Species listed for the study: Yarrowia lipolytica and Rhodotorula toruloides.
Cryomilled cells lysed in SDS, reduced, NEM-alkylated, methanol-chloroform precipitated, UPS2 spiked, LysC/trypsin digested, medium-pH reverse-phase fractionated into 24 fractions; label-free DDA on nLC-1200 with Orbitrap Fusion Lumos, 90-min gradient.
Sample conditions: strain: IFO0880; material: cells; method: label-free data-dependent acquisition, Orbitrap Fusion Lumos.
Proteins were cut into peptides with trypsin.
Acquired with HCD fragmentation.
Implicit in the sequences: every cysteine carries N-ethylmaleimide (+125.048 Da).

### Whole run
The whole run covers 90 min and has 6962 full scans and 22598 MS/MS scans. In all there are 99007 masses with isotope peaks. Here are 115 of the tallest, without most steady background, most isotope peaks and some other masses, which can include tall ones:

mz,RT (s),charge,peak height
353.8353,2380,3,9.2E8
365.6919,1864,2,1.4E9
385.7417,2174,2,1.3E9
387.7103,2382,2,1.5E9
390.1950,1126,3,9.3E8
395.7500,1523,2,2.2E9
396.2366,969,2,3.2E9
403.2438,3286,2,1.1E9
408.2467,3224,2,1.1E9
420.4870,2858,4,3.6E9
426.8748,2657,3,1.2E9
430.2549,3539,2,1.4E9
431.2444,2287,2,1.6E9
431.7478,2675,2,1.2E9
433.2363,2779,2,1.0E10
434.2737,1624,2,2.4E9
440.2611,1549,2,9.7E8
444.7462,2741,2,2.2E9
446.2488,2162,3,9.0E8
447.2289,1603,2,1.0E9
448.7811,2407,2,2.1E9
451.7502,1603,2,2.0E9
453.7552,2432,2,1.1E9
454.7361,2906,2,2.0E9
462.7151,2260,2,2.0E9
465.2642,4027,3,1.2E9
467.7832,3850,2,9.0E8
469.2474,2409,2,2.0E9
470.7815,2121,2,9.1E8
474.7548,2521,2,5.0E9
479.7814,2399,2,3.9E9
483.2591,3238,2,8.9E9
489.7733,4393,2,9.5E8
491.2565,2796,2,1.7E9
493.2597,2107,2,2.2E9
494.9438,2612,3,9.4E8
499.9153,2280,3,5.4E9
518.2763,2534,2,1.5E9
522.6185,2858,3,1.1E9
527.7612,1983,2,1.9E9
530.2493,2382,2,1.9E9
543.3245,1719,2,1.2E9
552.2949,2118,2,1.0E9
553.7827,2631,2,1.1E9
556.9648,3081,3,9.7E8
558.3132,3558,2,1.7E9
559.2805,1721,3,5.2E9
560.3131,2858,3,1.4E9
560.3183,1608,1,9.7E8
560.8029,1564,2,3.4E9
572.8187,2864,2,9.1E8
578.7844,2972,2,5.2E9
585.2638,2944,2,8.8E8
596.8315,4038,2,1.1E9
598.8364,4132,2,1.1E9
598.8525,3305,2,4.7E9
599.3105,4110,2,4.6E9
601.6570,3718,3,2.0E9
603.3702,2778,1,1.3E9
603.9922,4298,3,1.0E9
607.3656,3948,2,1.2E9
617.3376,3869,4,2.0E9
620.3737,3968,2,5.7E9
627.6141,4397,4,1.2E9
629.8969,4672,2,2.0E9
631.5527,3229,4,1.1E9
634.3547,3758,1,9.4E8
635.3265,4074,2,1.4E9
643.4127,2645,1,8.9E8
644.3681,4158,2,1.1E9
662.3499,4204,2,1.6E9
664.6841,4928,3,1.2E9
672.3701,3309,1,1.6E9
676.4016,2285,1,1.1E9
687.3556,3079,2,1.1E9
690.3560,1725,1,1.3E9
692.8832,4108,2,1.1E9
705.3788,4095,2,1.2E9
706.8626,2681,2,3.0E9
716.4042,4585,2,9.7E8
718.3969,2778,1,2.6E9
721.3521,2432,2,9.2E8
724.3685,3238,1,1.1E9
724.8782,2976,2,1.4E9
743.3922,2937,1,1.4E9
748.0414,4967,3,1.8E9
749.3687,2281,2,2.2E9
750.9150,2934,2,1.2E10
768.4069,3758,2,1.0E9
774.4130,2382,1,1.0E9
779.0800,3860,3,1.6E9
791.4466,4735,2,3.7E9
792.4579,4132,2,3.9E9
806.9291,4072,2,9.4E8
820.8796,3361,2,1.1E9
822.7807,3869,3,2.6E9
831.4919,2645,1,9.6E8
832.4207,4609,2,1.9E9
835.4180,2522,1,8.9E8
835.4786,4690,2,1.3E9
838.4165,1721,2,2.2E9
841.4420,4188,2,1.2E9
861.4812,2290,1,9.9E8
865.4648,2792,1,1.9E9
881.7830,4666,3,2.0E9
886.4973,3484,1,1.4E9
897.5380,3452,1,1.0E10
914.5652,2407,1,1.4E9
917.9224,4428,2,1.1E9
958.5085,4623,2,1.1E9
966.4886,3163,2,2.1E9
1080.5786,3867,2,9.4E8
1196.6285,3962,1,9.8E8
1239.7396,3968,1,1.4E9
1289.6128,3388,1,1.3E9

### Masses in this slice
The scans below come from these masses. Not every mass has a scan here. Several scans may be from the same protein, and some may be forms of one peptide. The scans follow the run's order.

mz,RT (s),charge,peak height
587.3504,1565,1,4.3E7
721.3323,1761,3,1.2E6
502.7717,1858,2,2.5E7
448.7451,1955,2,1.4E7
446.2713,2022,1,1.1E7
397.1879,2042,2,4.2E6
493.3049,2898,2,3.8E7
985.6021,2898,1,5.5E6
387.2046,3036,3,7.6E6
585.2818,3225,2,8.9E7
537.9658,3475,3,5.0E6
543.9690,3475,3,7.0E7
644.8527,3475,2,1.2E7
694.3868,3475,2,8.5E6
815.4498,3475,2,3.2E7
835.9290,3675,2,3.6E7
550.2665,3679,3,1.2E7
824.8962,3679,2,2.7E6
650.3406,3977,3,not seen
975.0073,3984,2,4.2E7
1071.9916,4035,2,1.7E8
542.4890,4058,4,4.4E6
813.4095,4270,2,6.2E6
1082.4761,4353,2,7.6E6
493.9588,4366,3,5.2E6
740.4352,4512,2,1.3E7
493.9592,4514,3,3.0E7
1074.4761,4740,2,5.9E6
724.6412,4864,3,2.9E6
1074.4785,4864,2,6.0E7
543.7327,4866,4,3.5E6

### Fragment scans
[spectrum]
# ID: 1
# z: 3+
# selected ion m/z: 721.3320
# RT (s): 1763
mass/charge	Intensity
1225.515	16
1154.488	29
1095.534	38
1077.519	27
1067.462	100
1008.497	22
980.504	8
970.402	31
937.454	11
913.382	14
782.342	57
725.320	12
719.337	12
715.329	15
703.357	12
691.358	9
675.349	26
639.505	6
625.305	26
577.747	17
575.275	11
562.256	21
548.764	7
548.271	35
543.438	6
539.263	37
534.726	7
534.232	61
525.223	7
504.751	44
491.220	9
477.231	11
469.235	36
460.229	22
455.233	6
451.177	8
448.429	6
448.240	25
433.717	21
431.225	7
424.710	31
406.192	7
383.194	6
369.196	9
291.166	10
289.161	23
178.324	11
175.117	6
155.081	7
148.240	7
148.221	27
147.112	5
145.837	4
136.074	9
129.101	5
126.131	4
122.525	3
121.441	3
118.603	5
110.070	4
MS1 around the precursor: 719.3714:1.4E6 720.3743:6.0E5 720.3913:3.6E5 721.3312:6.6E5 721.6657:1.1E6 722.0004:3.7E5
Assignments:
* 110.070 = H immonium
* 136.074 = Y immonium
* 155.081 = internal-PG
* 175.117 = y1
* 289.161 = y3
* 383.194 = b7++
* 424.710 = b8-H2O++
* 433.717 = b8++
* 448.240 = b4
* 460.229 = b9-H2O++
* 469.235 = b9++
* 491.220 = y5
* 504.751 = b10++
* 525.223 = y11-H2O++
* 534.232 = y11++
* 539.263 = b11-H2O++
* 548.271 = b11++
* 562.256 = y6
* 577.747 = y12++
* 625.305 = b13++
* 715.329 = prec-H2O+++
* 719.337 = b15++
* 725.320 = y7
* 782.342 = y8
* 913.382 = y9
* 937.454 = b9
* 970.402 = y10
* 980.504 = a10
* 1008.497 = b10
* 1067.462 = y11
* 1077.519 = b11-H2O
* 1095.534 = b11
* 1154.488 = y12
* 1225.515 = y13
Call: RPGHPGYTAASPGMGYASDGGR, 0.99
From: BY PROTMAP: gi|342319718|gb|EGU11665.1| DnaJ domain containing protein [Rhodotorula glutinis ATCC 204091] (FGENESH: predicted gene_6.372, A0A0K3CCW0)

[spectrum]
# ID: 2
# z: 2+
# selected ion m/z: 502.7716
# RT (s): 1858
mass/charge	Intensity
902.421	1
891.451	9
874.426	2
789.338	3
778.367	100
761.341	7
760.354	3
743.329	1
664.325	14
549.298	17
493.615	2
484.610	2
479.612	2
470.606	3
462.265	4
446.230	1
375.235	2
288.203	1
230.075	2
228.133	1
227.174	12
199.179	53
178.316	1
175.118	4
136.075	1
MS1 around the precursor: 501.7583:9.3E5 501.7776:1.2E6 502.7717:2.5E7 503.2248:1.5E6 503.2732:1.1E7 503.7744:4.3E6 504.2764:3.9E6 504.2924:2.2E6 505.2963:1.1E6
Assignments:
* 175.118 = y1
* 199.179 = a2
* 227.174 = b2
* 228.133 = internal-IN
* 230.075 = internal-ND
* 288.203 = y2
* 375.235 = y3
* 446.230 = y8++
* 462.265 = y4
* 549.298 = y5
* 664.325 = y6
* 760.354 = y7-H2O
* 761.341 = y7-NH3
* 778.367 = y7
* 874.426 = y8-NH3
* 891.451 = y8
Call: LINDSSSLR, 0.99
From: BY PROTMAP: gi|342319718|gb|EGU11665.1| DnaJ domain containing protein [Rhodotorula glutinis ATCC 204091] (FGENESH: predicted gene_6.372, A0A0K3CCW0)

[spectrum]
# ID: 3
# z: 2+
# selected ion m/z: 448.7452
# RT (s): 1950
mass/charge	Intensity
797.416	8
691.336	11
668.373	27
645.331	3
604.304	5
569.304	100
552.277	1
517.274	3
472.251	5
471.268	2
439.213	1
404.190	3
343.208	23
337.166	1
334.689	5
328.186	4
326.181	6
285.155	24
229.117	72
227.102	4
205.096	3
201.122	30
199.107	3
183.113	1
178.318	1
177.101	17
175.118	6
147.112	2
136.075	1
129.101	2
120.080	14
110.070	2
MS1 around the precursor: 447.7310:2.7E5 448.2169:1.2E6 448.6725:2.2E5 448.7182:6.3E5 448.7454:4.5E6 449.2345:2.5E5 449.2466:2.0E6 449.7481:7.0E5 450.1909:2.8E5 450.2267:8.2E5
Assignments:
* 175.118 = y1
* 199.107 = internal-PE-CO
* 201.122 = a2
* 227.102 = internal-PE
* 229.117 = b2
* 285.155 = y5++
* 326.181 = y3-NH3
* 328.186 = b3
* 334.689 = y6++
* 343.208 = y3
* 472.251 = y4
* 552.277 = y5-NH3
* 569.304 = y5
* 668.373 = y6
* 797.416 = y7
Call: VEVPEPAR, 0.99
From: BY PROTMAP: gi|472587935|gb|EMS25431.1| a-pheromone processing metallopeptidase ste23 [Rhodosporidium toruloides NP11] gi|647401563|emb|CDR47887.1| RHTO0S15e03290g1_1 [Rhodosporidium toruloides] (FGENESH: predicted gene_7.401, A0A0K3CI19)

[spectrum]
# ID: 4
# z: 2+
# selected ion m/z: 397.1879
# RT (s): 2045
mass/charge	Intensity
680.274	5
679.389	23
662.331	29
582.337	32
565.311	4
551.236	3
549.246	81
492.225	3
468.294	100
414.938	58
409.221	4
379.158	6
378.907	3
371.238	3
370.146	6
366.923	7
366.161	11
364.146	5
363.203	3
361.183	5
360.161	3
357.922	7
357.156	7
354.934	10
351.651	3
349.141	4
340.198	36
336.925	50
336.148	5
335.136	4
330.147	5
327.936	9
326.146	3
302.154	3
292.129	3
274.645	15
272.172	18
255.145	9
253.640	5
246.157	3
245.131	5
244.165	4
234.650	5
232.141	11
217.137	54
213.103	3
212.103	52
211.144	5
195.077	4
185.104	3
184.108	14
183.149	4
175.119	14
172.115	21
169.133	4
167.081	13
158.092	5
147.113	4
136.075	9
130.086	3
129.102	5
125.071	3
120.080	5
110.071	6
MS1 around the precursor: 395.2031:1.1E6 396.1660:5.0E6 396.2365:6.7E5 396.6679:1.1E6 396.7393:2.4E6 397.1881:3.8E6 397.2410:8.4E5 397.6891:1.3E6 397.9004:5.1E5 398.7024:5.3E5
Assignments:
* 158.092 = y1-NH3
* 175.119 = y1
* 217.137 = a2
* 232.141 = y2
* 245.131 = b2
* 302.154 = b3
* 361.183 = y3
* 492.225 = y4
* 549.246 = y5
* 662.331 = y6
Call: MLGMEGR, 0.99
From: RHTO0S01e00408g1_1 (RHTO0S_01e00408g, A0A061AD66)

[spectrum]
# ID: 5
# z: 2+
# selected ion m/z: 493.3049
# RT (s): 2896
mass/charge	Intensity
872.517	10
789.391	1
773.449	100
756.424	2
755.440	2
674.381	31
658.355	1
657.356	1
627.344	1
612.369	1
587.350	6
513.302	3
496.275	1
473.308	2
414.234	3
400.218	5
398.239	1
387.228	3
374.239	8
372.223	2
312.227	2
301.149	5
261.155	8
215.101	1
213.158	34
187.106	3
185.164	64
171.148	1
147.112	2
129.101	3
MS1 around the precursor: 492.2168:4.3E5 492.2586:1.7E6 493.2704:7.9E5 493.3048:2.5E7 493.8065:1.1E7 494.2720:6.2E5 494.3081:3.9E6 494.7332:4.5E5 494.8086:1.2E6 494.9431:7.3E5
Assignments:
* 129.101 = y1-H2O
* 147.112 = y1
* 185.164 = a2
* 187.106 = internal-VS
* 213.158 = b2
* 261.155 = y2
* 301.149 = internal-VSN
* 312.227 = b3
* 374.239 = y3
* 387.228 = y7++
* 400.218 = internal-VVSN
* 414.234 = internal-SNVL
* 473.308 = y4
* 496.275 = b5-NH3
* 513.302 = b5
* 587.350 = y5
* 612.369 = b6
* 657.356 = y6-NH3
* 674.381 = y6
* 755.440 = y7-H2O
* 756.424 = y7-NH3
* 773.449 = y7
* 872.517 = y8
Call: LVVSNVLNK, 0.99
From: Amine oxidase domain-containing protein (AAT19DRAFT_10370, A0A2T0A0I1)

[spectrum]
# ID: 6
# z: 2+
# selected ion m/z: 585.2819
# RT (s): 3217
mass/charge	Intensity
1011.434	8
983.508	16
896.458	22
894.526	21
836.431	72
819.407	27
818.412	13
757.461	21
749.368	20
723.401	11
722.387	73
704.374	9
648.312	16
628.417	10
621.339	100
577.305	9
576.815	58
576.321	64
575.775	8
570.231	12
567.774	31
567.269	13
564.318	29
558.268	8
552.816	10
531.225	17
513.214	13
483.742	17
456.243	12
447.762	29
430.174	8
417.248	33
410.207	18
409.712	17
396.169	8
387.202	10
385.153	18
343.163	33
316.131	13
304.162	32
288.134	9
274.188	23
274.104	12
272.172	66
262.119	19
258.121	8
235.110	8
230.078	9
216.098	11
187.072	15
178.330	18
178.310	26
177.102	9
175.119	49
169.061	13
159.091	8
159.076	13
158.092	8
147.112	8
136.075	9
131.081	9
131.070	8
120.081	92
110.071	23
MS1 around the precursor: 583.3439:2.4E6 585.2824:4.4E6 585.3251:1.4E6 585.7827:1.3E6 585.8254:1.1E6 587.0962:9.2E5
Assignments:
* 120.081 = F immonium
* 158.092 = y1-NH3
* 159.076 = a2
* 169.061 = b2-H2O
* 175.119 = y1
* 187.072 = b2
* 216.098 = internal-NT
* 262.119 = internal-FN
* 304.162 = y2
* 316.131 = b3-H2O
* 409.712 = y7-H2O++
* 410.207 = y7-NH3++
* 417.248 = y3
* 430.174 = b4-H2O
* 483.742 = y8-NH3++
* 531.225 = b5-H2O
* 564.318 = y4
* 621.339 = y5
* 704.374 = y6-H2O
* 722.387 = y6
* 819.407 = y7-NH3
* 836.431 = y7
* 983.508 = y8
Call: EGFNTGFIER, 0.99
From: Fe2OG dioxygenase domain-containing protein (FGENESH: predicted gene_3.496, A0A0K3C8V4)

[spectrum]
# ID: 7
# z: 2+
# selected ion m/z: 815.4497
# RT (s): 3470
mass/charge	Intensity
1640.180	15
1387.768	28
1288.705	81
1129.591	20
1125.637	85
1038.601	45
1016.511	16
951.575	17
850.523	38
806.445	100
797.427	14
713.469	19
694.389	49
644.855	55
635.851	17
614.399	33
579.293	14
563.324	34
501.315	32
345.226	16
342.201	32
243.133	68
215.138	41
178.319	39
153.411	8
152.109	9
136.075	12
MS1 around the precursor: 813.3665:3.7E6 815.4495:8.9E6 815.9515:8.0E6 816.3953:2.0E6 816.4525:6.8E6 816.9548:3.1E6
Assignments:
* 136.075 = Y immonium
* 215.138 = a2
* 243.133 = b2
* 342.201 = b3
* 345.226 = y3
* 501.315 = y5
* 563.324 = y11++
* 614.399 = y6
* 635.851 = y12-H2O++
* 644.855 = y12++
* 694.389 = y13++
* 713.469 = y7
* 806.445 = prec-H2O++
* 850.523 = y8
* 951.575 = y9
* 1016.511 = b9
* 1038.601 = y10
* 1125.637 = y11
* 1129.591 = b10
* 1288.705 = y12
* 1387.768 = y13
Call: ELVYSSTHVIGVGIR, 0.99
From: Amine oxidase domain-containing protein (AAT19DRAFT_10370, A0A2T0A0I1)

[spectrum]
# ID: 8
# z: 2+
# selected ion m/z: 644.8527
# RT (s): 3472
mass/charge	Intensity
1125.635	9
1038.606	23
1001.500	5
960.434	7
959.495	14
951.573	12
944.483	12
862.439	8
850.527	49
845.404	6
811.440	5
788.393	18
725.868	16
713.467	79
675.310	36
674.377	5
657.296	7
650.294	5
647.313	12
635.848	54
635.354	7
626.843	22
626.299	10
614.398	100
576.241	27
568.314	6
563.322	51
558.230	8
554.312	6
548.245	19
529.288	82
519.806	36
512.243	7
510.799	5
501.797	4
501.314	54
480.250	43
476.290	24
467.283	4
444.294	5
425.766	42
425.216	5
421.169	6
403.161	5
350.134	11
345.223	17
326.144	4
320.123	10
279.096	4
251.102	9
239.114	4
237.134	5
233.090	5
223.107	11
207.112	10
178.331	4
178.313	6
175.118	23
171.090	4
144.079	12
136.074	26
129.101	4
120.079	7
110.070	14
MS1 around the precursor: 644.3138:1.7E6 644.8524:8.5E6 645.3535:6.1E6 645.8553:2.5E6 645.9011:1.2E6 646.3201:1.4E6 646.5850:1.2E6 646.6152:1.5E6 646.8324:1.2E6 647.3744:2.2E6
Compared with scan 7, the neutral mass is about 341.19 Da lighter. The two peak together, so the shorter may have broken off the longer in the ion source. Shared peaks include that scan's y5, y6, y7, y8, y9, y10, y11 and y11++. Moved by the same mass: that scan's b9 to 675.310 (b6 here), b10 to 788.393 (b7 here).
Assignments:
* 110.070 = H immonium
* 136.074 = Y immonium
* 175.118 = y1
* 223.107 = a2
* 233.090 = b2-H2O
* 237.134 = internal-HV
* 239.114 = internal-TH
* 251.102 = b2
* 320.123 = b3-H2O
* 326.144 = internal-STH
* 345.223 = y3
* 421.169 = b4-H2O
* 425.216 = internal-STHV
* 425.766 = y8++
* 444.294 = y4
* 467.283 = y9-H2O++
* 476.290 = y9++
* 501.314 = y5
* 510.799 = y10-H2O++
* 519.806 = y10++
* 548.245 = a5
* 554.312 = y11-H2O++
* 558.230 = b5-H2O
* 563.322 = y11++
* 576.241 = b5
* 614.398 = y6
* 635.848 = prec-H2O++
* 647.313 = a6
* 657.296 = b6-H2O
* 675.310 = b6
* 713.467 = y7
* 788.393 = b7
* 850.527 = y8
* 944.483 = b9
* 951.573 = y9
* 1001.500 = b10
* 1038.606 = y10
* 1125.635 = y11
Call: YSSTHVIGVGIR, 0.99
From: Amine oxidase domain-containing protein (AAT19DRAFT_10370, A0A2T0A0I1)

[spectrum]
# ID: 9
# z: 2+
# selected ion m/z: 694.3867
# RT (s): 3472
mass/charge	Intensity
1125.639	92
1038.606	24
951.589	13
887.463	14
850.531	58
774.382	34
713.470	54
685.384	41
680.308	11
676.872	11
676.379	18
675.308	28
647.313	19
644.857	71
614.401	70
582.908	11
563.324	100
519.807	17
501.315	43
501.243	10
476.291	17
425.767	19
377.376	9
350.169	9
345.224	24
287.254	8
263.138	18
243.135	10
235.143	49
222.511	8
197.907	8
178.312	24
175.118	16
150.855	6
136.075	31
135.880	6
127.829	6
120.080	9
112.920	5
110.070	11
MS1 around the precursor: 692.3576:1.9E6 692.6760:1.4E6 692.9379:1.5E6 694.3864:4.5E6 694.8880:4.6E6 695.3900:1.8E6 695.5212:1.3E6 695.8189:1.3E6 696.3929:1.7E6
Against scan 8, the neutral mass is about 99.07 Da heavier. The two peak together, so the shorter may have broken off the longer in the ion source. Recurring here: scan 8's y8, y8++, y9, y9++, y10, y10++, y11 and y11++. Shifted by that mass: scan 8's b2 to 350.169 (b3 here), b5 to 675.308 (b6 here), b6 to 774.382 (b7 here), b7 to 887.463 (b8 here).
Assignments:
* 110.070 = H immonium
* 136.075 = Y immonium
* 175.118 = y1
* 235.143 = a2
* 263.138 = b2
* 345.224 = y3
* 350.169 = b3
* 425.767 = y8++
* 476.291 = y9++
* 501.315 = y5
* 519.807 = y10++
* 563.324 = y11++
* 614.401 = y6
* 644.857 = y12++
* 647.313 = a6
* 675.308 = b6
* 685.384 = prec-H2O++
* 713.470 = y7
* 774.382 = b7
* 850.531 = y8
* 887.463 = b8
* 951.589 = y9
* 1038.606 = y10
* 1125.639 = y11
Call: VYSSTHVIGVGIR, 0.99
From: Amine oxidase domain-containing protein (AAT19DRAFT_10370, A0A2T0A0I1)

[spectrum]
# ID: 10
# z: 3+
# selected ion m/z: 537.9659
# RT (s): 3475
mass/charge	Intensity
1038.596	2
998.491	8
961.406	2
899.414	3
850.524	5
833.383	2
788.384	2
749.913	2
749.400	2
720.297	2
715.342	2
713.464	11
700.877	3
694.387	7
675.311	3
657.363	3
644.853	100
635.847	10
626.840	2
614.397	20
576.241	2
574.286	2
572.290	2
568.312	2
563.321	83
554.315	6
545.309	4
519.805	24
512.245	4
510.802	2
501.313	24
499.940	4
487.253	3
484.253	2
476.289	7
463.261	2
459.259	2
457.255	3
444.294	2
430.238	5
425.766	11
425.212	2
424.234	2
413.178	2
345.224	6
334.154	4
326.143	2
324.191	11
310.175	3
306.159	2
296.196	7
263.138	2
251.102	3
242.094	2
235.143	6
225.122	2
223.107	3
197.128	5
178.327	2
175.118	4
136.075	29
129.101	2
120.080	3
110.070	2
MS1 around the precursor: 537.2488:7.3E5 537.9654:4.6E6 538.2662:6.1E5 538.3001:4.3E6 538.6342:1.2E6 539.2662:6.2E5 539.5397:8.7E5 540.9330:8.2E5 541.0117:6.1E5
Compared with scan 7, this peptide measures about 18.01 Da lighter. Recurring here: scan 7's y5, y6, y7, y8, y10, y11++, y12++ and y13++. Shifted by that mass: scan 7's b2 to 225.122, b3 to 324.191, b9 to 998.491.
Assignments:
* 110.070 = H immonium
* 136.075 = Y immonium
* 175.118 = y1
* 197.128 = a2
* 223.107 = internal-YS-CO
* 225.122 = b2
* 235.143 = internal-VY-CO
* 251.102 = internal-YS
* 263.138 = internal-VY
* 296.196 = a3
* 324.191 = b3
* 326.143 = internal-STH
* 345.224 = y3
* 413.178 = internal-SSTH
* 425.212 = internal-STHV
* 425.766 = y8++
* 430.238 = y12+++
* 444.294 = y4
* 459.259 = a4
* 463.261 = y13+++
* 476.289 = y9++
* 487.253 = b4
* 501.313 = y5
* 510.802 = y10-H2O++
* 519.805 = y10++
* 554.315 = y11-H2O++
* 563.321 = y11++
* 574.286 = b5
* 614.397 = y6
* 635.847 = y12-H2O++
* 644.853 = y12++
* 694.387 = y13++
* 713.464 = y7
* 850.524 = y8
* 998.491 = b9
* 1038.596 = y10
Call: [-18.0106]-ELVYSSTHVIGVGIR, 0.75
From: Amine oxidase domain-containing protein (AAT19DRAFT_10370, A0A2T0A0I1), if the peptide is right

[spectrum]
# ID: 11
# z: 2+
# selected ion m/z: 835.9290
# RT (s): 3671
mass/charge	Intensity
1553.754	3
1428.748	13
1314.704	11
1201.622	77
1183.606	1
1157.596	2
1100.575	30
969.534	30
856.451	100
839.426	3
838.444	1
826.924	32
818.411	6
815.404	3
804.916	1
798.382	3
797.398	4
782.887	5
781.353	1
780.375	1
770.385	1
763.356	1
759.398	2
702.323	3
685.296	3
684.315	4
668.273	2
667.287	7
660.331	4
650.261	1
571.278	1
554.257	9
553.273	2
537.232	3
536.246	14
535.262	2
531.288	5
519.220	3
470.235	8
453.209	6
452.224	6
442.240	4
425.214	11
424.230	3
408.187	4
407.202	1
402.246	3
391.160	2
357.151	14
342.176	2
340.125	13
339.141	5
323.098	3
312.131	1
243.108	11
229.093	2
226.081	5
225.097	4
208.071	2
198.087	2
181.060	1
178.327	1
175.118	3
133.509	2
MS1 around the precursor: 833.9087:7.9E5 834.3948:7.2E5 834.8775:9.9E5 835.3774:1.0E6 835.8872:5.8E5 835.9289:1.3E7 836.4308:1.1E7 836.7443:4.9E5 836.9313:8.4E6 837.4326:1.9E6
Assignments:
* 175.118 = y1
* 225.097 = b2-H2O
* 226.081 = b2-NH3
* 229.093 = internal-NN
* 243.108 = b2
* 339.141 = b3-H2O
* 340.125 = b3-NH3
* 342.176 = internal-NNI
* 357.151 = b3
* 402.246 = y3
* 442.240 = a4
* 452.224 = b4-H2O
* 453.209 = b4-NH3
* 470.235 = b4
* 531.288 = y4
* 553.273 = b5-H2O
* 554.257 = b5-NH3
* 571.278 = b5
* 660.331 = y5
* 684.315 = b6-H2O
* 685.296 = b6-NH3
* 702.323 = b6
* 759.398 = y6
* 797.398 = b7-H2O
* 798.382 = b7-NH3
* 815.404 = b7
* 826.924 = prec-H2O++
* 838.444 = y7-H2O
* 839.426 = y7-NH3
* 856.451 = y7
* 969.534 = y8
* 1100.575 = y9
* 1183.606 = y10-H2O
* 1201.622 = y10
* 1314.704 = y11
* 1428.748 = y12
Call: QNNITMLPVEEQVR, 0.99
From: Amine oxidase domain-containing protein (AAT19DRAFT_10370, A0A2T0A0I1)

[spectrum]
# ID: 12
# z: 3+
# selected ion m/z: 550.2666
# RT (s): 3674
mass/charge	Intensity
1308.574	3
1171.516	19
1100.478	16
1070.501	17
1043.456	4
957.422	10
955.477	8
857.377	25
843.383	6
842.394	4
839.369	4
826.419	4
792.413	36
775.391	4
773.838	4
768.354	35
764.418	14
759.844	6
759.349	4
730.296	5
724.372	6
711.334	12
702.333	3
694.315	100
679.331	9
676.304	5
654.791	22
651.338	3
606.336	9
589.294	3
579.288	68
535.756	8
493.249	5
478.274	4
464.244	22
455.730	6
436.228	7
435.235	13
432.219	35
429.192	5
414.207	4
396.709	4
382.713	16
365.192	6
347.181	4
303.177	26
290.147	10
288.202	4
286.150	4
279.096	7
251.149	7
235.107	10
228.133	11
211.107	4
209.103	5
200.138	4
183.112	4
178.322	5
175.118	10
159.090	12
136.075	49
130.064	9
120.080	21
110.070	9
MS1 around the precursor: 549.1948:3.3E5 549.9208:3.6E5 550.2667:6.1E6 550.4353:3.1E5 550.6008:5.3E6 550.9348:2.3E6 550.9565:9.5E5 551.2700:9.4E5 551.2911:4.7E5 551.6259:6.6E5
Assignments:
* 110.070 = H immonium
* 120.080 = F immonium
* 136.075 = Y immonium
* 159.090 = W immonium
* 175.118 = y1
* 200.138 = a2
* 209.103 = internal-HA
* 211.107 = b2-NH3
* 228.133 = b2
* 251.149 = internal-IH
* 279.096 = internal-YD
* 286.150 = y2-NH3
* 290.147 = y4++
* 303.177 = y2
* 365.192 = internal-NIH
* 396.709 = b7++
* 414.207 = y3-H2O
* 429.192 = y6++
* 432.219 = y3
* 436.228 = internal-NIHA
* 478.274 = b4
* 535.756 = b9++
* 579.288 = y4
* 606.336 = b6
* 654.791 = y10++
* 676.304 = y5-H2O
* 694.315 = y5
* 702.333 = y11-H2O++
* 711.334 = y11++
* 759.349 = y12-H2O++
* 759.844 = y12-NH3++
* 764.418 = a7
* 768.354 = y12++
* 775.391 = b7-NH3
* 792.413 = b7
* 839.369 = y6-H2O
* 857.377 = y6
* 955.477 = b8
* 1043.456 = y7
* 1070.501 = b9
* 1100.478 = y8
* 1171.516 = y9
* 1308.574 = y10
Call: INIHAGWYDFEQR, 0.99
From: BY PROTMAP: gi|472587935|gb|EMS25431.1| a-pheromone processing metallopeptidase ste23 [Rhodosporidium toruloides NP11] gi|647401563|emb|CDR47887.1| RHTO0S15e03290g1_1 [Rhodosporidium toruloides] (FGENESH: predicted gene_7.401, A0A0K3CI19)

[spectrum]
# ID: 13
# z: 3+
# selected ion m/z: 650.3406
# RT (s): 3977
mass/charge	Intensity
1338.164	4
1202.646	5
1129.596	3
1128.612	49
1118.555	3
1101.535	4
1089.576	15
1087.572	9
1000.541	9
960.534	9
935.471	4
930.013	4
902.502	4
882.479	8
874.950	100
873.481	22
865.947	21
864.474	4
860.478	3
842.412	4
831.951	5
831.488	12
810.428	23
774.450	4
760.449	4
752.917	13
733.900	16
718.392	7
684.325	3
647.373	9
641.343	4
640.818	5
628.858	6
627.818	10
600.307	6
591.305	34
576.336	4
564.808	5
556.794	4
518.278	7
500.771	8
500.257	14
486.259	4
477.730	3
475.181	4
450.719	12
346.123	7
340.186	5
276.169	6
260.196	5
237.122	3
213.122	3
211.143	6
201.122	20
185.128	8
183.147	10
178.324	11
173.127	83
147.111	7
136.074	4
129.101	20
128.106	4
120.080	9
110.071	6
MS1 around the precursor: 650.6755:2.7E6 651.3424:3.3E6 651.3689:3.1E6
Assignments:
* 120.080 = F immonium
* 129.101 = y1-H2O
* 147.111 = y1
* 173.127 = a2
* 185.128 = internal-AL
* 201.122 = b2
* 260.196 = y2
* 276.169 = internal-FK
* 346.123 = internal-EDT
* 450.719 = b8-H2O++
* 518.278 = y4
* 564.808 = y10++
* 628.858 = y11++
* 718.392 = y6
* 752.917 = y13++
* 810.428 = y14++
* 831.488 = y7
* 865.947 = y15-H2O++
* 874.950 = y15++
* 902.502 = y8
* 1118.555 = b10
* 1128.612 = y10
Call: TVEDTFKPEALTVEELK, 0.99
From: BY PROTMAP: gi|472587935|gb|EMS25431.1| a-pheromone processing metallopeptidase ste23 [Rhodosporidium toruloides NP11] gi|647401563|emb|CDR47887.1| RHTO0S15e03290g1_1 [Rhodosporidium toruloides] (FGENESH: predicted gene_7.401, A0A0K3CI19)

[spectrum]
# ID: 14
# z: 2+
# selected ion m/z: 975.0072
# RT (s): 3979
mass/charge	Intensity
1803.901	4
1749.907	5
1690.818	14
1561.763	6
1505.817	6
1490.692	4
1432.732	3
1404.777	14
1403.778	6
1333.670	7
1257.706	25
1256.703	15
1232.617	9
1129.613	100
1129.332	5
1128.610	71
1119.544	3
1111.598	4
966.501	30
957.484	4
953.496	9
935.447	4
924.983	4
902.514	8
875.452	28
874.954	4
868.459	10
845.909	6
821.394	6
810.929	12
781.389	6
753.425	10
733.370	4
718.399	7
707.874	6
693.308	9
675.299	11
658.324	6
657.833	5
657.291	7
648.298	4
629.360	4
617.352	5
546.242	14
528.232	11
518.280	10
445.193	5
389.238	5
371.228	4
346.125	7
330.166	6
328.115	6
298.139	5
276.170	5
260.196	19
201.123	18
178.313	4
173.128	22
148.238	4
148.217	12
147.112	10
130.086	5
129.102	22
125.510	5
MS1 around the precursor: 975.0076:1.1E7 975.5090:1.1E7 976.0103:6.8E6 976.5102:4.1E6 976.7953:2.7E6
The same neutral mass as scan 13, at another charge and at about the same time. Recurring here: scan 13's b2, y1, y2, y4, y6, y8, y10 and y15++.
Assignments:
* 129.102 = y1-H2O
* 130.086 = y1-NH3
* 147.112 = y1
* 173.128 = a2
* 201.123 = b2
* 260.196 = y2
* 276.170 = internal-FK
* 298.139 = internal-PEA
* 328.115 = internal-EDT-H2O
* 330.166 = b3
* 346.125 = internal-EDT
* 371.228 = y3-H2O
* 389.238 = y3
* 445.193 = b4
* 518.280 = y4
* 528.232 = b5-H2O
* 546.242 = b5
* 617.352 = y5
* 657.833 = b12-H2O++
* 658.324 = b12-NH3++
* 675.299 = b6-H2O
* 693.308 = b6
* 718.399 = y6
* 821.394 = b7
* 874.954 = y15++
* 902.514 = y8
* 966.501 = prec-NH3++
* 1111.598 = y10-NH3
* 1128.610 = y10
* 1256.703 = y11
* 1403.778 = y12
Call: TVEDTFKPEALTVEELK, 0.99
From: BY PROTMAP: gi|472587935|gb|EMS25431.1| a-pheromone processing metallopeptidase ste23 [Rhodosporidium toruloides NP11] gi|647401563|emb|CDR47887.1| RHTO0S15e03290g1_1 [Rhodosporidium toruloides] (FGENESH: predicted gene_7.401, A0A0K3CI19)

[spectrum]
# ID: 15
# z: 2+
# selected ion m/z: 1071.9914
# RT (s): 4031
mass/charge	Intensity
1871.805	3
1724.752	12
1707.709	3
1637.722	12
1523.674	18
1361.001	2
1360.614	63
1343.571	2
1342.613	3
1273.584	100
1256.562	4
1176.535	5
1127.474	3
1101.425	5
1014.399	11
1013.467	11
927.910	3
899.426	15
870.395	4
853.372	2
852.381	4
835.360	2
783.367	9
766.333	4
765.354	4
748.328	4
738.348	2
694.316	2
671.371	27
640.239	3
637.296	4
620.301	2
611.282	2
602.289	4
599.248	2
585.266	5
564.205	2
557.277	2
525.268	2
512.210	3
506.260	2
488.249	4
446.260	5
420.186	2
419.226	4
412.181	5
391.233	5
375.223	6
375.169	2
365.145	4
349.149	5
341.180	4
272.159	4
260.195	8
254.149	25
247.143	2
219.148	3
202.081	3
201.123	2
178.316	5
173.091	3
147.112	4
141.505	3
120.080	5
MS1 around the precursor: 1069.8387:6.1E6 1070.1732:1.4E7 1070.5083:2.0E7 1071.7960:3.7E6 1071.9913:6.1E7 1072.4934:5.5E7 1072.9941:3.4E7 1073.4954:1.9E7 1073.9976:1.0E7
Assignments:
* 120.080 = F immonium
* 147.112 = y1
* 173.091 = b2
* 201.123 = internal-TV
* 202.081 = internal-SN
* 219.148 = internal-VF-CO
* 247.143 = internal-VF
* 254.149 = b3-H2O
* 260.195 = y2
* 272.159 = b3
* 349.149 = internal-FSN
* 365.145 = internal-SNY
* 375.223 = y3
* 391.233 = a4
* 412.181 = internal-PQAD
* 419.226 = b4
* 446.260 = y4
* 488.249 = b5-H2O
* 506.260 = b5
* 512.210 = internal-FSNY
* 525.268 = internal-PQADI
* 602.289 = b6-H2O
* 620.301 = b6
* 637.296 = y10++
* 671.371 = y6
* 765.354 = b7-H2O
* 766.333 = b7-NH3
* 783.367 = b7
* 852.381 = b8-H2O
* 853.372 = b8-NH3
* 870.395 = b8
* 899.426 = y7
* 927.910 = y15-NH3++
* 1013.467 = y8
* 1176.535 = y9
* 1256.562 = y10-NH3
* 1273.584 = y10
* 1342.613 = y11-H2O
* 1360.614 = y11
* 1523.674 = y12
* 1637.722 = y13
* 1707.709 = y14-NH3
* 1724.752 = y14
* 1871.805 = y15
Call: ATVFSNYSPYNCPQADIK, 0.99
From: Amine oxidase domain-containing protein (AAT19DRAFT_10370, A0A2T0A0I1)

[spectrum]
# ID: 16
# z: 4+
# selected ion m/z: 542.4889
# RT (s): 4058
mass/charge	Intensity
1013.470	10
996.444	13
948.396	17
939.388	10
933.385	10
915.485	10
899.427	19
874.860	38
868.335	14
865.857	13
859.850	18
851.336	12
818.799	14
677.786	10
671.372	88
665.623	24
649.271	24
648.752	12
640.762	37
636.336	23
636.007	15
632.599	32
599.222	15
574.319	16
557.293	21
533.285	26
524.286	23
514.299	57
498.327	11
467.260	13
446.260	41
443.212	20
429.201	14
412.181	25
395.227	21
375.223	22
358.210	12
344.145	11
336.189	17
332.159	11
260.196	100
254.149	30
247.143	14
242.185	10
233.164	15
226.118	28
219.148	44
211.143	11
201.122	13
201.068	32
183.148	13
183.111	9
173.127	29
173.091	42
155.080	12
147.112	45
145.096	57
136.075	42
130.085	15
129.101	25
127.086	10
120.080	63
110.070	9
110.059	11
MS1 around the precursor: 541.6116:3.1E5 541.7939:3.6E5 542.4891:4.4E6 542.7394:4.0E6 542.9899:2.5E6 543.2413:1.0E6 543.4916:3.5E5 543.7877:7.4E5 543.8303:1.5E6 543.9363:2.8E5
Assignments: no assignments
Call: no confident match

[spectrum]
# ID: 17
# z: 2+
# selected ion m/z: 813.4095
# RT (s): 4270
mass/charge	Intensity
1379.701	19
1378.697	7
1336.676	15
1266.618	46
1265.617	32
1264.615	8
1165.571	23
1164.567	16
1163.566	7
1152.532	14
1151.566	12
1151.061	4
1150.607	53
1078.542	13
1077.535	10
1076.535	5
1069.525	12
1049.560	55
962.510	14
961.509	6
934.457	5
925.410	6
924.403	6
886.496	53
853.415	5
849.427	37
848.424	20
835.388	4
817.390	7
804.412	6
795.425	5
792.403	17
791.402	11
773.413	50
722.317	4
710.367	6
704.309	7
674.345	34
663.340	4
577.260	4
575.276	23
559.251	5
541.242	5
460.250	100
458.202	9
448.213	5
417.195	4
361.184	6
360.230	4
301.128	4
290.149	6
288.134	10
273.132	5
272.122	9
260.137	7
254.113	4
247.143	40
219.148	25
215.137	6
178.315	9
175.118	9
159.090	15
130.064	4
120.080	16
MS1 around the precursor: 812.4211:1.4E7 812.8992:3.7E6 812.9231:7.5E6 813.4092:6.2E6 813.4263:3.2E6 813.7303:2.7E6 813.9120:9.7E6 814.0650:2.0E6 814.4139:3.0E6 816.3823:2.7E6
Assignments:
* 159.090 = W immonium
* 175.118 = y1
* 260.137 = internal-TW-CO
* 272.122 = b3-H2O
* 288.134 = internal-TW
* 458.202 = b4-H2O
* 460.250 = y4
* 559.251 = b5-H2O
* 575.276 = y5
* 577.260 = b5
* 674.345 = y6
* 710.367 = y12-H2O++
* 722.317 = b6-H2O
* 773.413 = y7
* 804.412 = prec-H2O++
* 835.388 = b7-H2O
* 886.496 = y8
* 934.457 = b8-H2O
* 1049.560 = y9
* 1150.607 = y10
* 1336.676 = y11
Call: TSTWTYLVVDPSTR, 0.99
From: Putative Metallo-beta-lactamase domain protein (FGENESH: predicted gene_4.51, A0A0K3C9J1)
Another precursor seems to contribute: VFITSDLGPNYLER (2+, m/z 812.42): b2 247.143, y6 791.402, y7 848.424, y8 961.509, y9 1076.535, y10 1163.566, y11 1264.615

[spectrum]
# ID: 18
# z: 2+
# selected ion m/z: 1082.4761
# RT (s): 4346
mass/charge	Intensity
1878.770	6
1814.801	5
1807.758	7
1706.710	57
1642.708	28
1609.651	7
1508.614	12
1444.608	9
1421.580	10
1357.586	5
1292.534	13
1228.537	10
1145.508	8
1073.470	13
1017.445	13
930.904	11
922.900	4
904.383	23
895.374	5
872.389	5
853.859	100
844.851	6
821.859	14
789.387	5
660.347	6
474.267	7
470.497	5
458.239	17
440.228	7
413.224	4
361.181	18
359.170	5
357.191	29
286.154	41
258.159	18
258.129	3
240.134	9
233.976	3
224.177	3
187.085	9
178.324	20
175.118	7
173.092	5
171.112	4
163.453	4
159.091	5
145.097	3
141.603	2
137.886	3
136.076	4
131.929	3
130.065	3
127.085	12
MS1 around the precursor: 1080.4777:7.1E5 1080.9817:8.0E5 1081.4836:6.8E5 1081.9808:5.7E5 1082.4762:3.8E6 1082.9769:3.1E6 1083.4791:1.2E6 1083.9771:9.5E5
Assignments:
* 145.097 = internal-AT-CO
* 159.091 = W immonium
* 171.112 = internal-LG
* 173.092 = internal-AT
* 175.118 = y1
* 258.159 = a2
* 286.154 = b2
* 357.191 = b3
* 359.170 = internal-WAT
* 361.181 = y3
* 440.228 = b4-H2O
* 458.239 = b4
* 474.267 = y4
* 660.347 = y5
* 789.387 = y6
* 821.859 = y13-CH4SO++
* 844.851 = y13-H2O++
* 853.859 = y13++
* 872.389 = y14-CH4SO++
* 895.374 = y14-H2O++
* 904.383 = y14++
* 930.904 = y15-H2O++
* 1017.445 = y7
* 1073.470 = prec-H2O++
* 1145.508 = y8
* 1228.537 = y9-CH4SO
* 1292.534 = y9
* 1357.586 = y10-CH4SO
* 1421.580 = y10
* 1444.608 = y11-CH4SO
* 1508.614 = y11
* 1609.651 = y12
* 1642.708 = y13-CH4SO
* 1706.710 = y13
* 1807.758 = y14
* 1814.801 = y15-CH4SO
Call: VWATPTSEM[+15.9949]QCEWLGER, 0.99
From: Amine oxidase domain-containing protein (AAT19DRAFT_10370, A0A2T0A0I1)

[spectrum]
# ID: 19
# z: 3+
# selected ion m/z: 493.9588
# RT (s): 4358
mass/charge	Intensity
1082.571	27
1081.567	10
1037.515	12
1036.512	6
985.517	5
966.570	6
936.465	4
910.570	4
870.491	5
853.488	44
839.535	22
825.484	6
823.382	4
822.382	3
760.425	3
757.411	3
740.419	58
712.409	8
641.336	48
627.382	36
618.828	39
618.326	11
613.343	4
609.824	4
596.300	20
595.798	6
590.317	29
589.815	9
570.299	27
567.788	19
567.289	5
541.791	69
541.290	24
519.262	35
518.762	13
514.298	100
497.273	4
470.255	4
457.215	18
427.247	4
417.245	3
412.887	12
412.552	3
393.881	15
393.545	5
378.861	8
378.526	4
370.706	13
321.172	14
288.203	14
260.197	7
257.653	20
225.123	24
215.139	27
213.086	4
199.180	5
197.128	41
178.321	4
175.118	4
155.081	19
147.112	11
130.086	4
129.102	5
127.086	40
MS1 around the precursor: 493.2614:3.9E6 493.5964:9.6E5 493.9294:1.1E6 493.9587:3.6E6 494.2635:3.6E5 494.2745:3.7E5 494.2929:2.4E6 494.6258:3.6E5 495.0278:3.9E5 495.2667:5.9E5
Assignments:
* 175.118 = y1
* 257.653 = y4++
* 288.203 = y2
* 321.172 = b6++
* 370.706 = b7++
* 417.245 = y3
* 427.247 = b8++
* 457.215 = b4
* 497.273 = y4-NH3
* 514.298 = y4
* 570.299 = b5
* 613.343 = a6
* 627.382 = y5
* 641.336 = b6
* 839.535 = y7
* 853.488 = b8
* 910.570 = y8
* 966.570 = b9
Call: RN[+0.9840]GQLAVLLPELR, 0.90; or RNGQ[+0.9840]LAVLLPELR, 0.05
These differ only in where the modification sits.
From: Amine oxidase domain-containing protein (AAT19DRAFT_10370, A0A2T0A0I1)

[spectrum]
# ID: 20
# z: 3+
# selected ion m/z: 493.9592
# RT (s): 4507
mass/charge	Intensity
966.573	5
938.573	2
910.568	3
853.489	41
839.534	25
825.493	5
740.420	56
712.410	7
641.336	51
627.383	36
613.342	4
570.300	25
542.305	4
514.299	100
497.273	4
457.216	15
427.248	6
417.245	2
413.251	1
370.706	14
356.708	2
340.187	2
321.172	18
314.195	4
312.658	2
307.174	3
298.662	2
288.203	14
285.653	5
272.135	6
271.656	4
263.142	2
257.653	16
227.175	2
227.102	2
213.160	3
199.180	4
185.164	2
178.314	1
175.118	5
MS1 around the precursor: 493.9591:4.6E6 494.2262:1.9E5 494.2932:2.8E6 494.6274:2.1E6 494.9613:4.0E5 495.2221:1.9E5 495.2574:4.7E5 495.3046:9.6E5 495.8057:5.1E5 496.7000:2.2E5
The same precursor as scan 19, but 2 min later. Recurring here: that scan's y1, y2, y3, y4, y4++, y5, y7 and y8.
Assignments:
* 175.118 = y1
* 185.164 = internal-VL-CO
* 199.180 = internal-LL-CO
* 213.160 = internal-VL
* 227.102 = internal-PE
* 227.175 = internal-LL
* 257.653 = y4++
* 272.135 = b2
* 285.653 = b5++
* 288.203 = y2
* 312.658 = b6-NH3++
* 314.195 = y5++
* 321.172 = b6++
* 340.187 = internal-LPE
* 370.706 = b7++
* 417.245 = y3
* 427.248 = b8++
* 457.216 = b4
* 497.273 = y4-NH3
* 514.299 = y4
* 542.305 = a5
* 570.300 = b5
* 613.342 = a6
* 627.383 = y5
* 641.336 = b6
* 825.493 = a8
* 839.534 = y7
* 853.489 = b8
* 910.568 = y8
* 938.573 = a9
* 966.573 = b9
Call: RN[+0.9840]GQLAVLLPELR, 0.90
From: Amine oxidase domain-containing protein (AAT19DRAFT_10370, A0A2T0A0I1)

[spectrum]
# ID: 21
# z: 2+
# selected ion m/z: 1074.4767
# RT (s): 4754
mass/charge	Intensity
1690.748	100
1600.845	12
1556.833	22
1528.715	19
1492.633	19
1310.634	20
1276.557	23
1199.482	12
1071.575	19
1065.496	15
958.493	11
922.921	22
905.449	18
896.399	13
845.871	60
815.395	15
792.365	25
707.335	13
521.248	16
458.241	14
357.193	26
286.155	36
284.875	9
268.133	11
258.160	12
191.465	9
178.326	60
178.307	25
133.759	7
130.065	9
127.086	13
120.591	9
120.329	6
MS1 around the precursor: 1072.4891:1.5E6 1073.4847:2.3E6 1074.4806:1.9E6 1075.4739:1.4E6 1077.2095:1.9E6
Against scan 18, the neutral mass is about 16.00 Da lighter. Recurring here: scan 18's b2, b3 and b4. Moved by the same mass, divided by the ion's charge: scan 18's y9 to 1276.557, y11 to 1492.633, y13 to 1690.748, y13++ to 845.871, y14++ to 896.399.
Assignments:
* 258.160 = a2
* 286.155 = b2
* 357.193 = b3
* 458.241 = b4
* 845.871 = y13++
* 896.399 = y14++
* 922.921 = y15-H2O++
* 1065.496 = prec-H2O++
* 1276.557 = y9
* 1492.633 = y11
* 1690.748 = y13
Call: VWATPTSEMQCEWLGER, 0.90
From: Amine oxidase domain-containing protein (AAT19DRAFT_10370, A0A2T0A0I1)

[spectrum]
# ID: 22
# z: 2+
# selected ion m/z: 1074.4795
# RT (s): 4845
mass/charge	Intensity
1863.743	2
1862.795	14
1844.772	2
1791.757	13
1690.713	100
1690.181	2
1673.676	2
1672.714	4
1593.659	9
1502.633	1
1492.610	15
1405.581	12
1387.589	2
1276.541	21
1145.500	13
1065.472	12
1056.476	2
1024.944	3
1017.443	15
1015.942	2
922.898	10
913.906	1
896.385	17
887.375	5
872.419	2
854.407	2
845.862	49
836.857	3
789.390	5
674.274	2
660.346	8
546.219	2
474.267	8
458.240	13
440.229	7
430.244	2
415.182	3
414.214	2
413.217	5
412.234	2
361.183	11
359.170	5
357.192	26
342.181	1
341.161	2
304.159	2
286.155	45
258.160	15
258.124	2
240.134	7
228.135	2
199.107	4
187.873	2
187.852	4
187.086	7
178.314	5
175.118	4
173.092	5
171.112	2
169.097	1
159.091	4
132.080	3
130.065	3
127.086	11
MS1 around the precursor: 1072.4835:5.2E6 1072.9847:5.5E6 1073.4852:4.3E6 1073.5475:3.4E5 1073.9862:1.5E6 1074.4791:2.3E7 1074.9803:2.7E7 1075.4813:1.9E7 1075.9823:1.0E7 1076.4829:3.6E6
The same precursor as scan 21, but 2 min later. Recurring here: scan 21's b2, b3, b4, y9, y11, y13, y13++ and y14++.
Assignments:
* 159.091 = W immonium
* 171.112 = internal-LG
* 173.092 = internal-AT
* 175.118 = y1
* 199.107 = internal-TP
* 258.124 = internal-WA
* 258.160 = a2
* 286.155 = b2
* 304.159 = y2
* 341.161 = internal-WAT-H2O
* 357.192 = b3
* 359.170 = internal-WAT
* 361.183 = y3
* 415.182 = internal-PTSE
* 430.244 = a4
* 440.229 = b4-H2O
* 458.240 = b4
* 474.267 = y4
* 546.219 = internal-PTSEM
* 660.346 = y5
* 789.390 = y6
* 836.857 = y13-H2O++
* 845.862 = y13++
* 854.407 = b8-H2O
* 872.419 = b8
* 887.375 = y14-H2O++
* 896.385 = y14++
* 922.898 = y15-H2O++
* 1015.942 = y16-H2O++
* 1017.443 = y7
* 1024.944 = y16++
* 1065.472 = prec-H2O++
* 1145.500 = y8
* 1276.541 = y9
* 1387.589 = y10-H2O
* 1405.581 = y10
* 1492.610 = y11
* 1593.659 = y12
* 1672.714 = y13-H2O
* 1673.676 = y13-NH3
* 1690.713 = y13
* 1791.757 = y14
* 1844.772 = b15
* 1862.795 = y15
Call: VWATPTSEMQCEWLGER, 0.99
From: Amine oxidase domain-containing protein (AAT19DRAFT_10370, A0A2T0A0I1)

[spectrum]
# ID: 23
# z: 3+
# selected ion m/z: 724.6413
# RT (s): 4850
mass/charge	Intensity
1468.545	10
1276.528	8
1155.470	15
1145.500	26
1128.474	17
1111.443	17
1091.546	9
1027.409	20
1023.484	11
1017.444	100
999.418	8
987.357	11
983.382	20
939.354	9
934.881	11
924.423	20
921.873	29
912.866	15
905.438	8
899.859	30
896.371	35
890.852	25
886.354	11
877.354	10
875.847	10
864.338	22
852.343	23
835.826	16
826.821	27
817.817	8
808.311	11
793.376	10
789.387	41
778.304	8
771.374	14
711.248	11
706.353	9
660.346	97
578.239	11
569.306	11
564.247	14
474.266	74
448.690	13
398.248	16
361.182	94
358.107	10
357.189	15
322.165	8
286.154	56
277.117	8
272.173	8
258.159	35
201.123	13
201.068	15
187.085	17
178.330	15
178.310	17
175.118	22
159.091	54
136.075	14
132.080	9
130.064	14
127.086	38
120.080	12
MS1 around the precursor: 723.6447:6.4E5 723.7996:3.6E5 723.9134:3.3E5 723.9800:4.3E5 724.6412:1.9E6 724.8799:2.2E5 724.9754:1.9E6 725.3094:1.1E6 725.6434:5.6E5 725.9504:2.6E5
Against scan 22, the neutral mass is about 23.96 Da heavier. Shared peaks include scan 22's b3, y1, y3, y4, y5, y6, y7 and y8. Shifted by that mass: scan 22's b8 to 896.371.
Assignments:
* 159.091 = W immonium
* 175.118 = y1
* 258.159 = a2
* 286.154 = b2
* 322.165 = y5-NH3++
* 357.189 = b3
* 358.107 = internal-CE
* 361.182 = y3
* 474.266 = y4
* 564.247 = y8-H2O++
* 660.346 = y5
* 771.374 = y6-H2O
* 789.387 = y6
* 896.371 = b8
* 899.859 = y14-NH3++
* 934.881 = y15-H2O++
* 999.418 = a9
* 1017.444 = y7
* 1027.409 = b9
* 1128.474 = y8-NH3
* 1145.500 = y8
* 1155.470 = b10
Call: VWATPTSEMQCEWLGER and an aluminium ion in place of three protons (+23.958 Da), position not fixed by the fragments, 0.90
From: Amine oxidase domain-containing protein (AAT19DRAFT_10370, A0A2T0A0I1)

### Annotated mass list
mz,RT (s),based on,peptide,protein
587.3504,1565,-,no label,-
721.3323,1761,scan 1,RPGHPGYTAASPGMGYASDGGR,BY PROTMAP: gi|342319718|gb|EGU11665.1| DnaJ domain containing protein [Rhodotorula glutinis ATCC 204091] (A0A0K3CCW0)
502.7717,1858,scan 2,LINDSSSLR,BY PROTMAP: gi|342319718|gb|EGU11665.1| DnaJ domain containing protein [Rhodotorula glutinis ATCC 204091] (A0A0K3CCW0)
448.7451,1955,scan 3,VEVPEPAR,BY PROTMAP: gi|472587935|gb|EMS25431.1| a-pheromone processing metallopeptidase ste23 [Rhodosporidium toruloides NP11] gi|647401563|emb|CDR47887.1| RHTO0S15e03290g1_1 [Rhodosporidium toruloides] (A0A0K3CI19)
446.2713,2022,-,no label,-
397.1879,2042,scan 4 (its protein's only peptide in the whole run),MLGMEGR,RHTO0S01e00408g1_1 (A0A061AD66) (rests on one peptide)
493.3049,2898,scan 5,LVVSNVLNK,Amine oxidase domain-containing protein (A0A2T0A0I1)
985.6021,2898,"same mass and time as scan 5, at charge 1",LVVSNVLNK,Amine oxidase domain-containing protein (A0A2T0A0I1)
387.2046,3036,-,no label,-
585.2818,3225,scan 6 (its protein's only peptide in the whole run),EGFNTGFIER,Fe2OG dioxygenase domain-containing protein (A0A0K3C8V4) (rests on one peptide)
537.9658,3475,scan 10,[-18.0106]-ELVYSSTHVIGVGIR (uncertain),"Amine oxidase domain-containing protein (A0A2T0A0I1), if the peptide is right"
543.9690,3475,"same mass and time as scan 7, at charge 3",ELVYSSTHVIGVGIR,Amine oxidase domain-containing protein (A0A2T0A0I1)
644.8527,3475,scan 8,YSSTHVIGVGIR,Amine oxidase domain-containing protein (A0A2T0A0I1)
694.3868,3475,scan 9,VYSSTHVIGVGIR,Amine oxidase domain-containing protein (A0A2T0A0I1)
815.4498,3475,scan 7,ELVYSSTHVIGVGIR,Amine oxidase domain-containing protein (A0A2T0A0I1)
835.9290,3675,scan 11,QNNITMLPVEEQVR,Amine oxidase domain-containing protein (A0A2T0A0I1)
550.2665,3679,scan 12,INIHAGWYDFEQR,BY PROTMAP: gi|472587935|gb|EMS25431.1| a-pheromone processing metallopeptidase ste23 [Rhodosporidium toruloides NP11] gi|647401563|emb|CDR47887.1| RHTO0S15e03290g1_1 [Rhodosporidium toruloides] (A0A0K3CI19)
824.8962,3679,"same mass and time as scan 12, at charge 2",INIHAGWYDFEQR,BY PROTMAP: gi|472587935|gb|EMS25431.1| a-pheromone processing metallopeptidase ste23 [Rhodosporidium toruloides NP11] gi|647401563|emb|CDR47887.1| RHTO0S15e03290g1_1 [Rhodosporidium toruloides] (A0A0K3CI19)
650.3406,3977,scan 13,TVEDTFKPEALTVEELK,BY PROTMAP: gi|472587935|gb|EMS25431.1| a-pheromone processing metallopeptidase ste23 [Rhodosporidium toruloides NP11] gi|647401563|emb|CDR47887.1| RHTO0S15e03290g1_1 [Rhodosporidium toruloides] (A0A0K3CI19)
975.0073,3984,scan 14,TVEDTFKPEALTVEELK,BY PROTMAP: gi|472587935|gb|EMS25431.1| a-pheromone processing metallopeptidase ste23 [Rhodosporidium toruloides NP11] gi|647401563|emb|CDR47887.1| RHTO0S15e03290g1_1 [Rhodosporidium toruloides] (A0A0K3CI19)
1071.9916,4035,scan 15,ATVFSNYSPYNCPQADIK,Amine oxidase domain-containing protein (A0A2T0A0I1)
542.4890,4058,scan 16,no label,-
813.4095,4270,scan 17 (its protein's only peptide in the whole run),TSTWTYLVVDPSTR,Putative Metallo-beta-lactamase domain protein (A0A0K3C9J1) (rests on one peptide)
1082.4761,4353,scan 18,VWATPTSEM[+15.9949]QCEWLGER,Amine oxidase domain-containing protein (A0A2T0A0I1)
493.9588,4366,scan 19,RN[+0.9840]GQLAVLLPELR (site uncertain),Amine oxidase domain-containing protein (A0A2T0A0I1)
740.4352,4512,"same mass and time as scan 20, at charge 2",RN[+0.9840]GQLAVLLPELR,Amine oxidase domain-containing protein (A0A2T0A0I1)
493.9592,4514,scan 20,RN[+0.9840]GQLAVLLPELR,Amine oxidase domain-containing protein (A0A2T0A0I1)
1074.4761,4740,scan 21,VWATPTSEMQCEWLGER,Amine oxidase domain-containing protein (A0A2T0A0I1)
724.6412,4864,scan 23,"VWATPTSEMQCEWLGER and an aluminium ion in place of three protons (+23.958 Da), position not fixed by the fragments",Amine oxidase domain-containing protein (A0A2T0A0I1)
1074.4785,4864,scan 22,VWATPTSEMQCEWLGER,Amine oxidase domain-containing protein (A0A2T0A0I1)
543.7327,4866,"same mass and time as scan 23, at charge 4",VWATPTSEMQCEWLGER with an aluminium ion in place of three protons (+23.958 Da); the site is not settled,Amine oxidase domain-containing protein (A0A2T0A0I1)

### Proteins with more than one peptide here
- Scans 1 and 2: 2 peptides of BY PROTMAP: gi|342319718|gb|EGU11665.1| DnaJ domain containing protein [Rhodotorula glutinis ATCC 204091] (FGENESH: predicted gene_6.372, A0A0K3CCW0). These scans cover residues 126-147 and 251-259 of its 291 residues.
- Scans 3, 12, 13 and 14: 3 peptides of BY PROTMAP: gi|472587935|gb|EMS25431.1| a-pheromone processing metallopeptidase ste23 [Rhodosporidium toruloides NP11] gi|647401563|emb|CDR47887.1| RHTO0S15e03290g1_1 [Rhodosporidium toruloides] (FGENESH: predicted gene_7.401, A0A0K3CI19). These scans cover residues 600-607, 805-821 and 968-980 of its 1130 residues.
- Scans 5, 7, 8, 9, 11, 15, 18, 19, 20, 21, 22 and 23: 8 peptides of Amine oxidase domain-containing protein (AAT19DRAFT_10370, A0A2T0A0I1). These scans cover residues 109-122, 168-184, 192-200, 290-304, 329-346 and 430-442 of its 502 residues. Scan 10 may belong here too.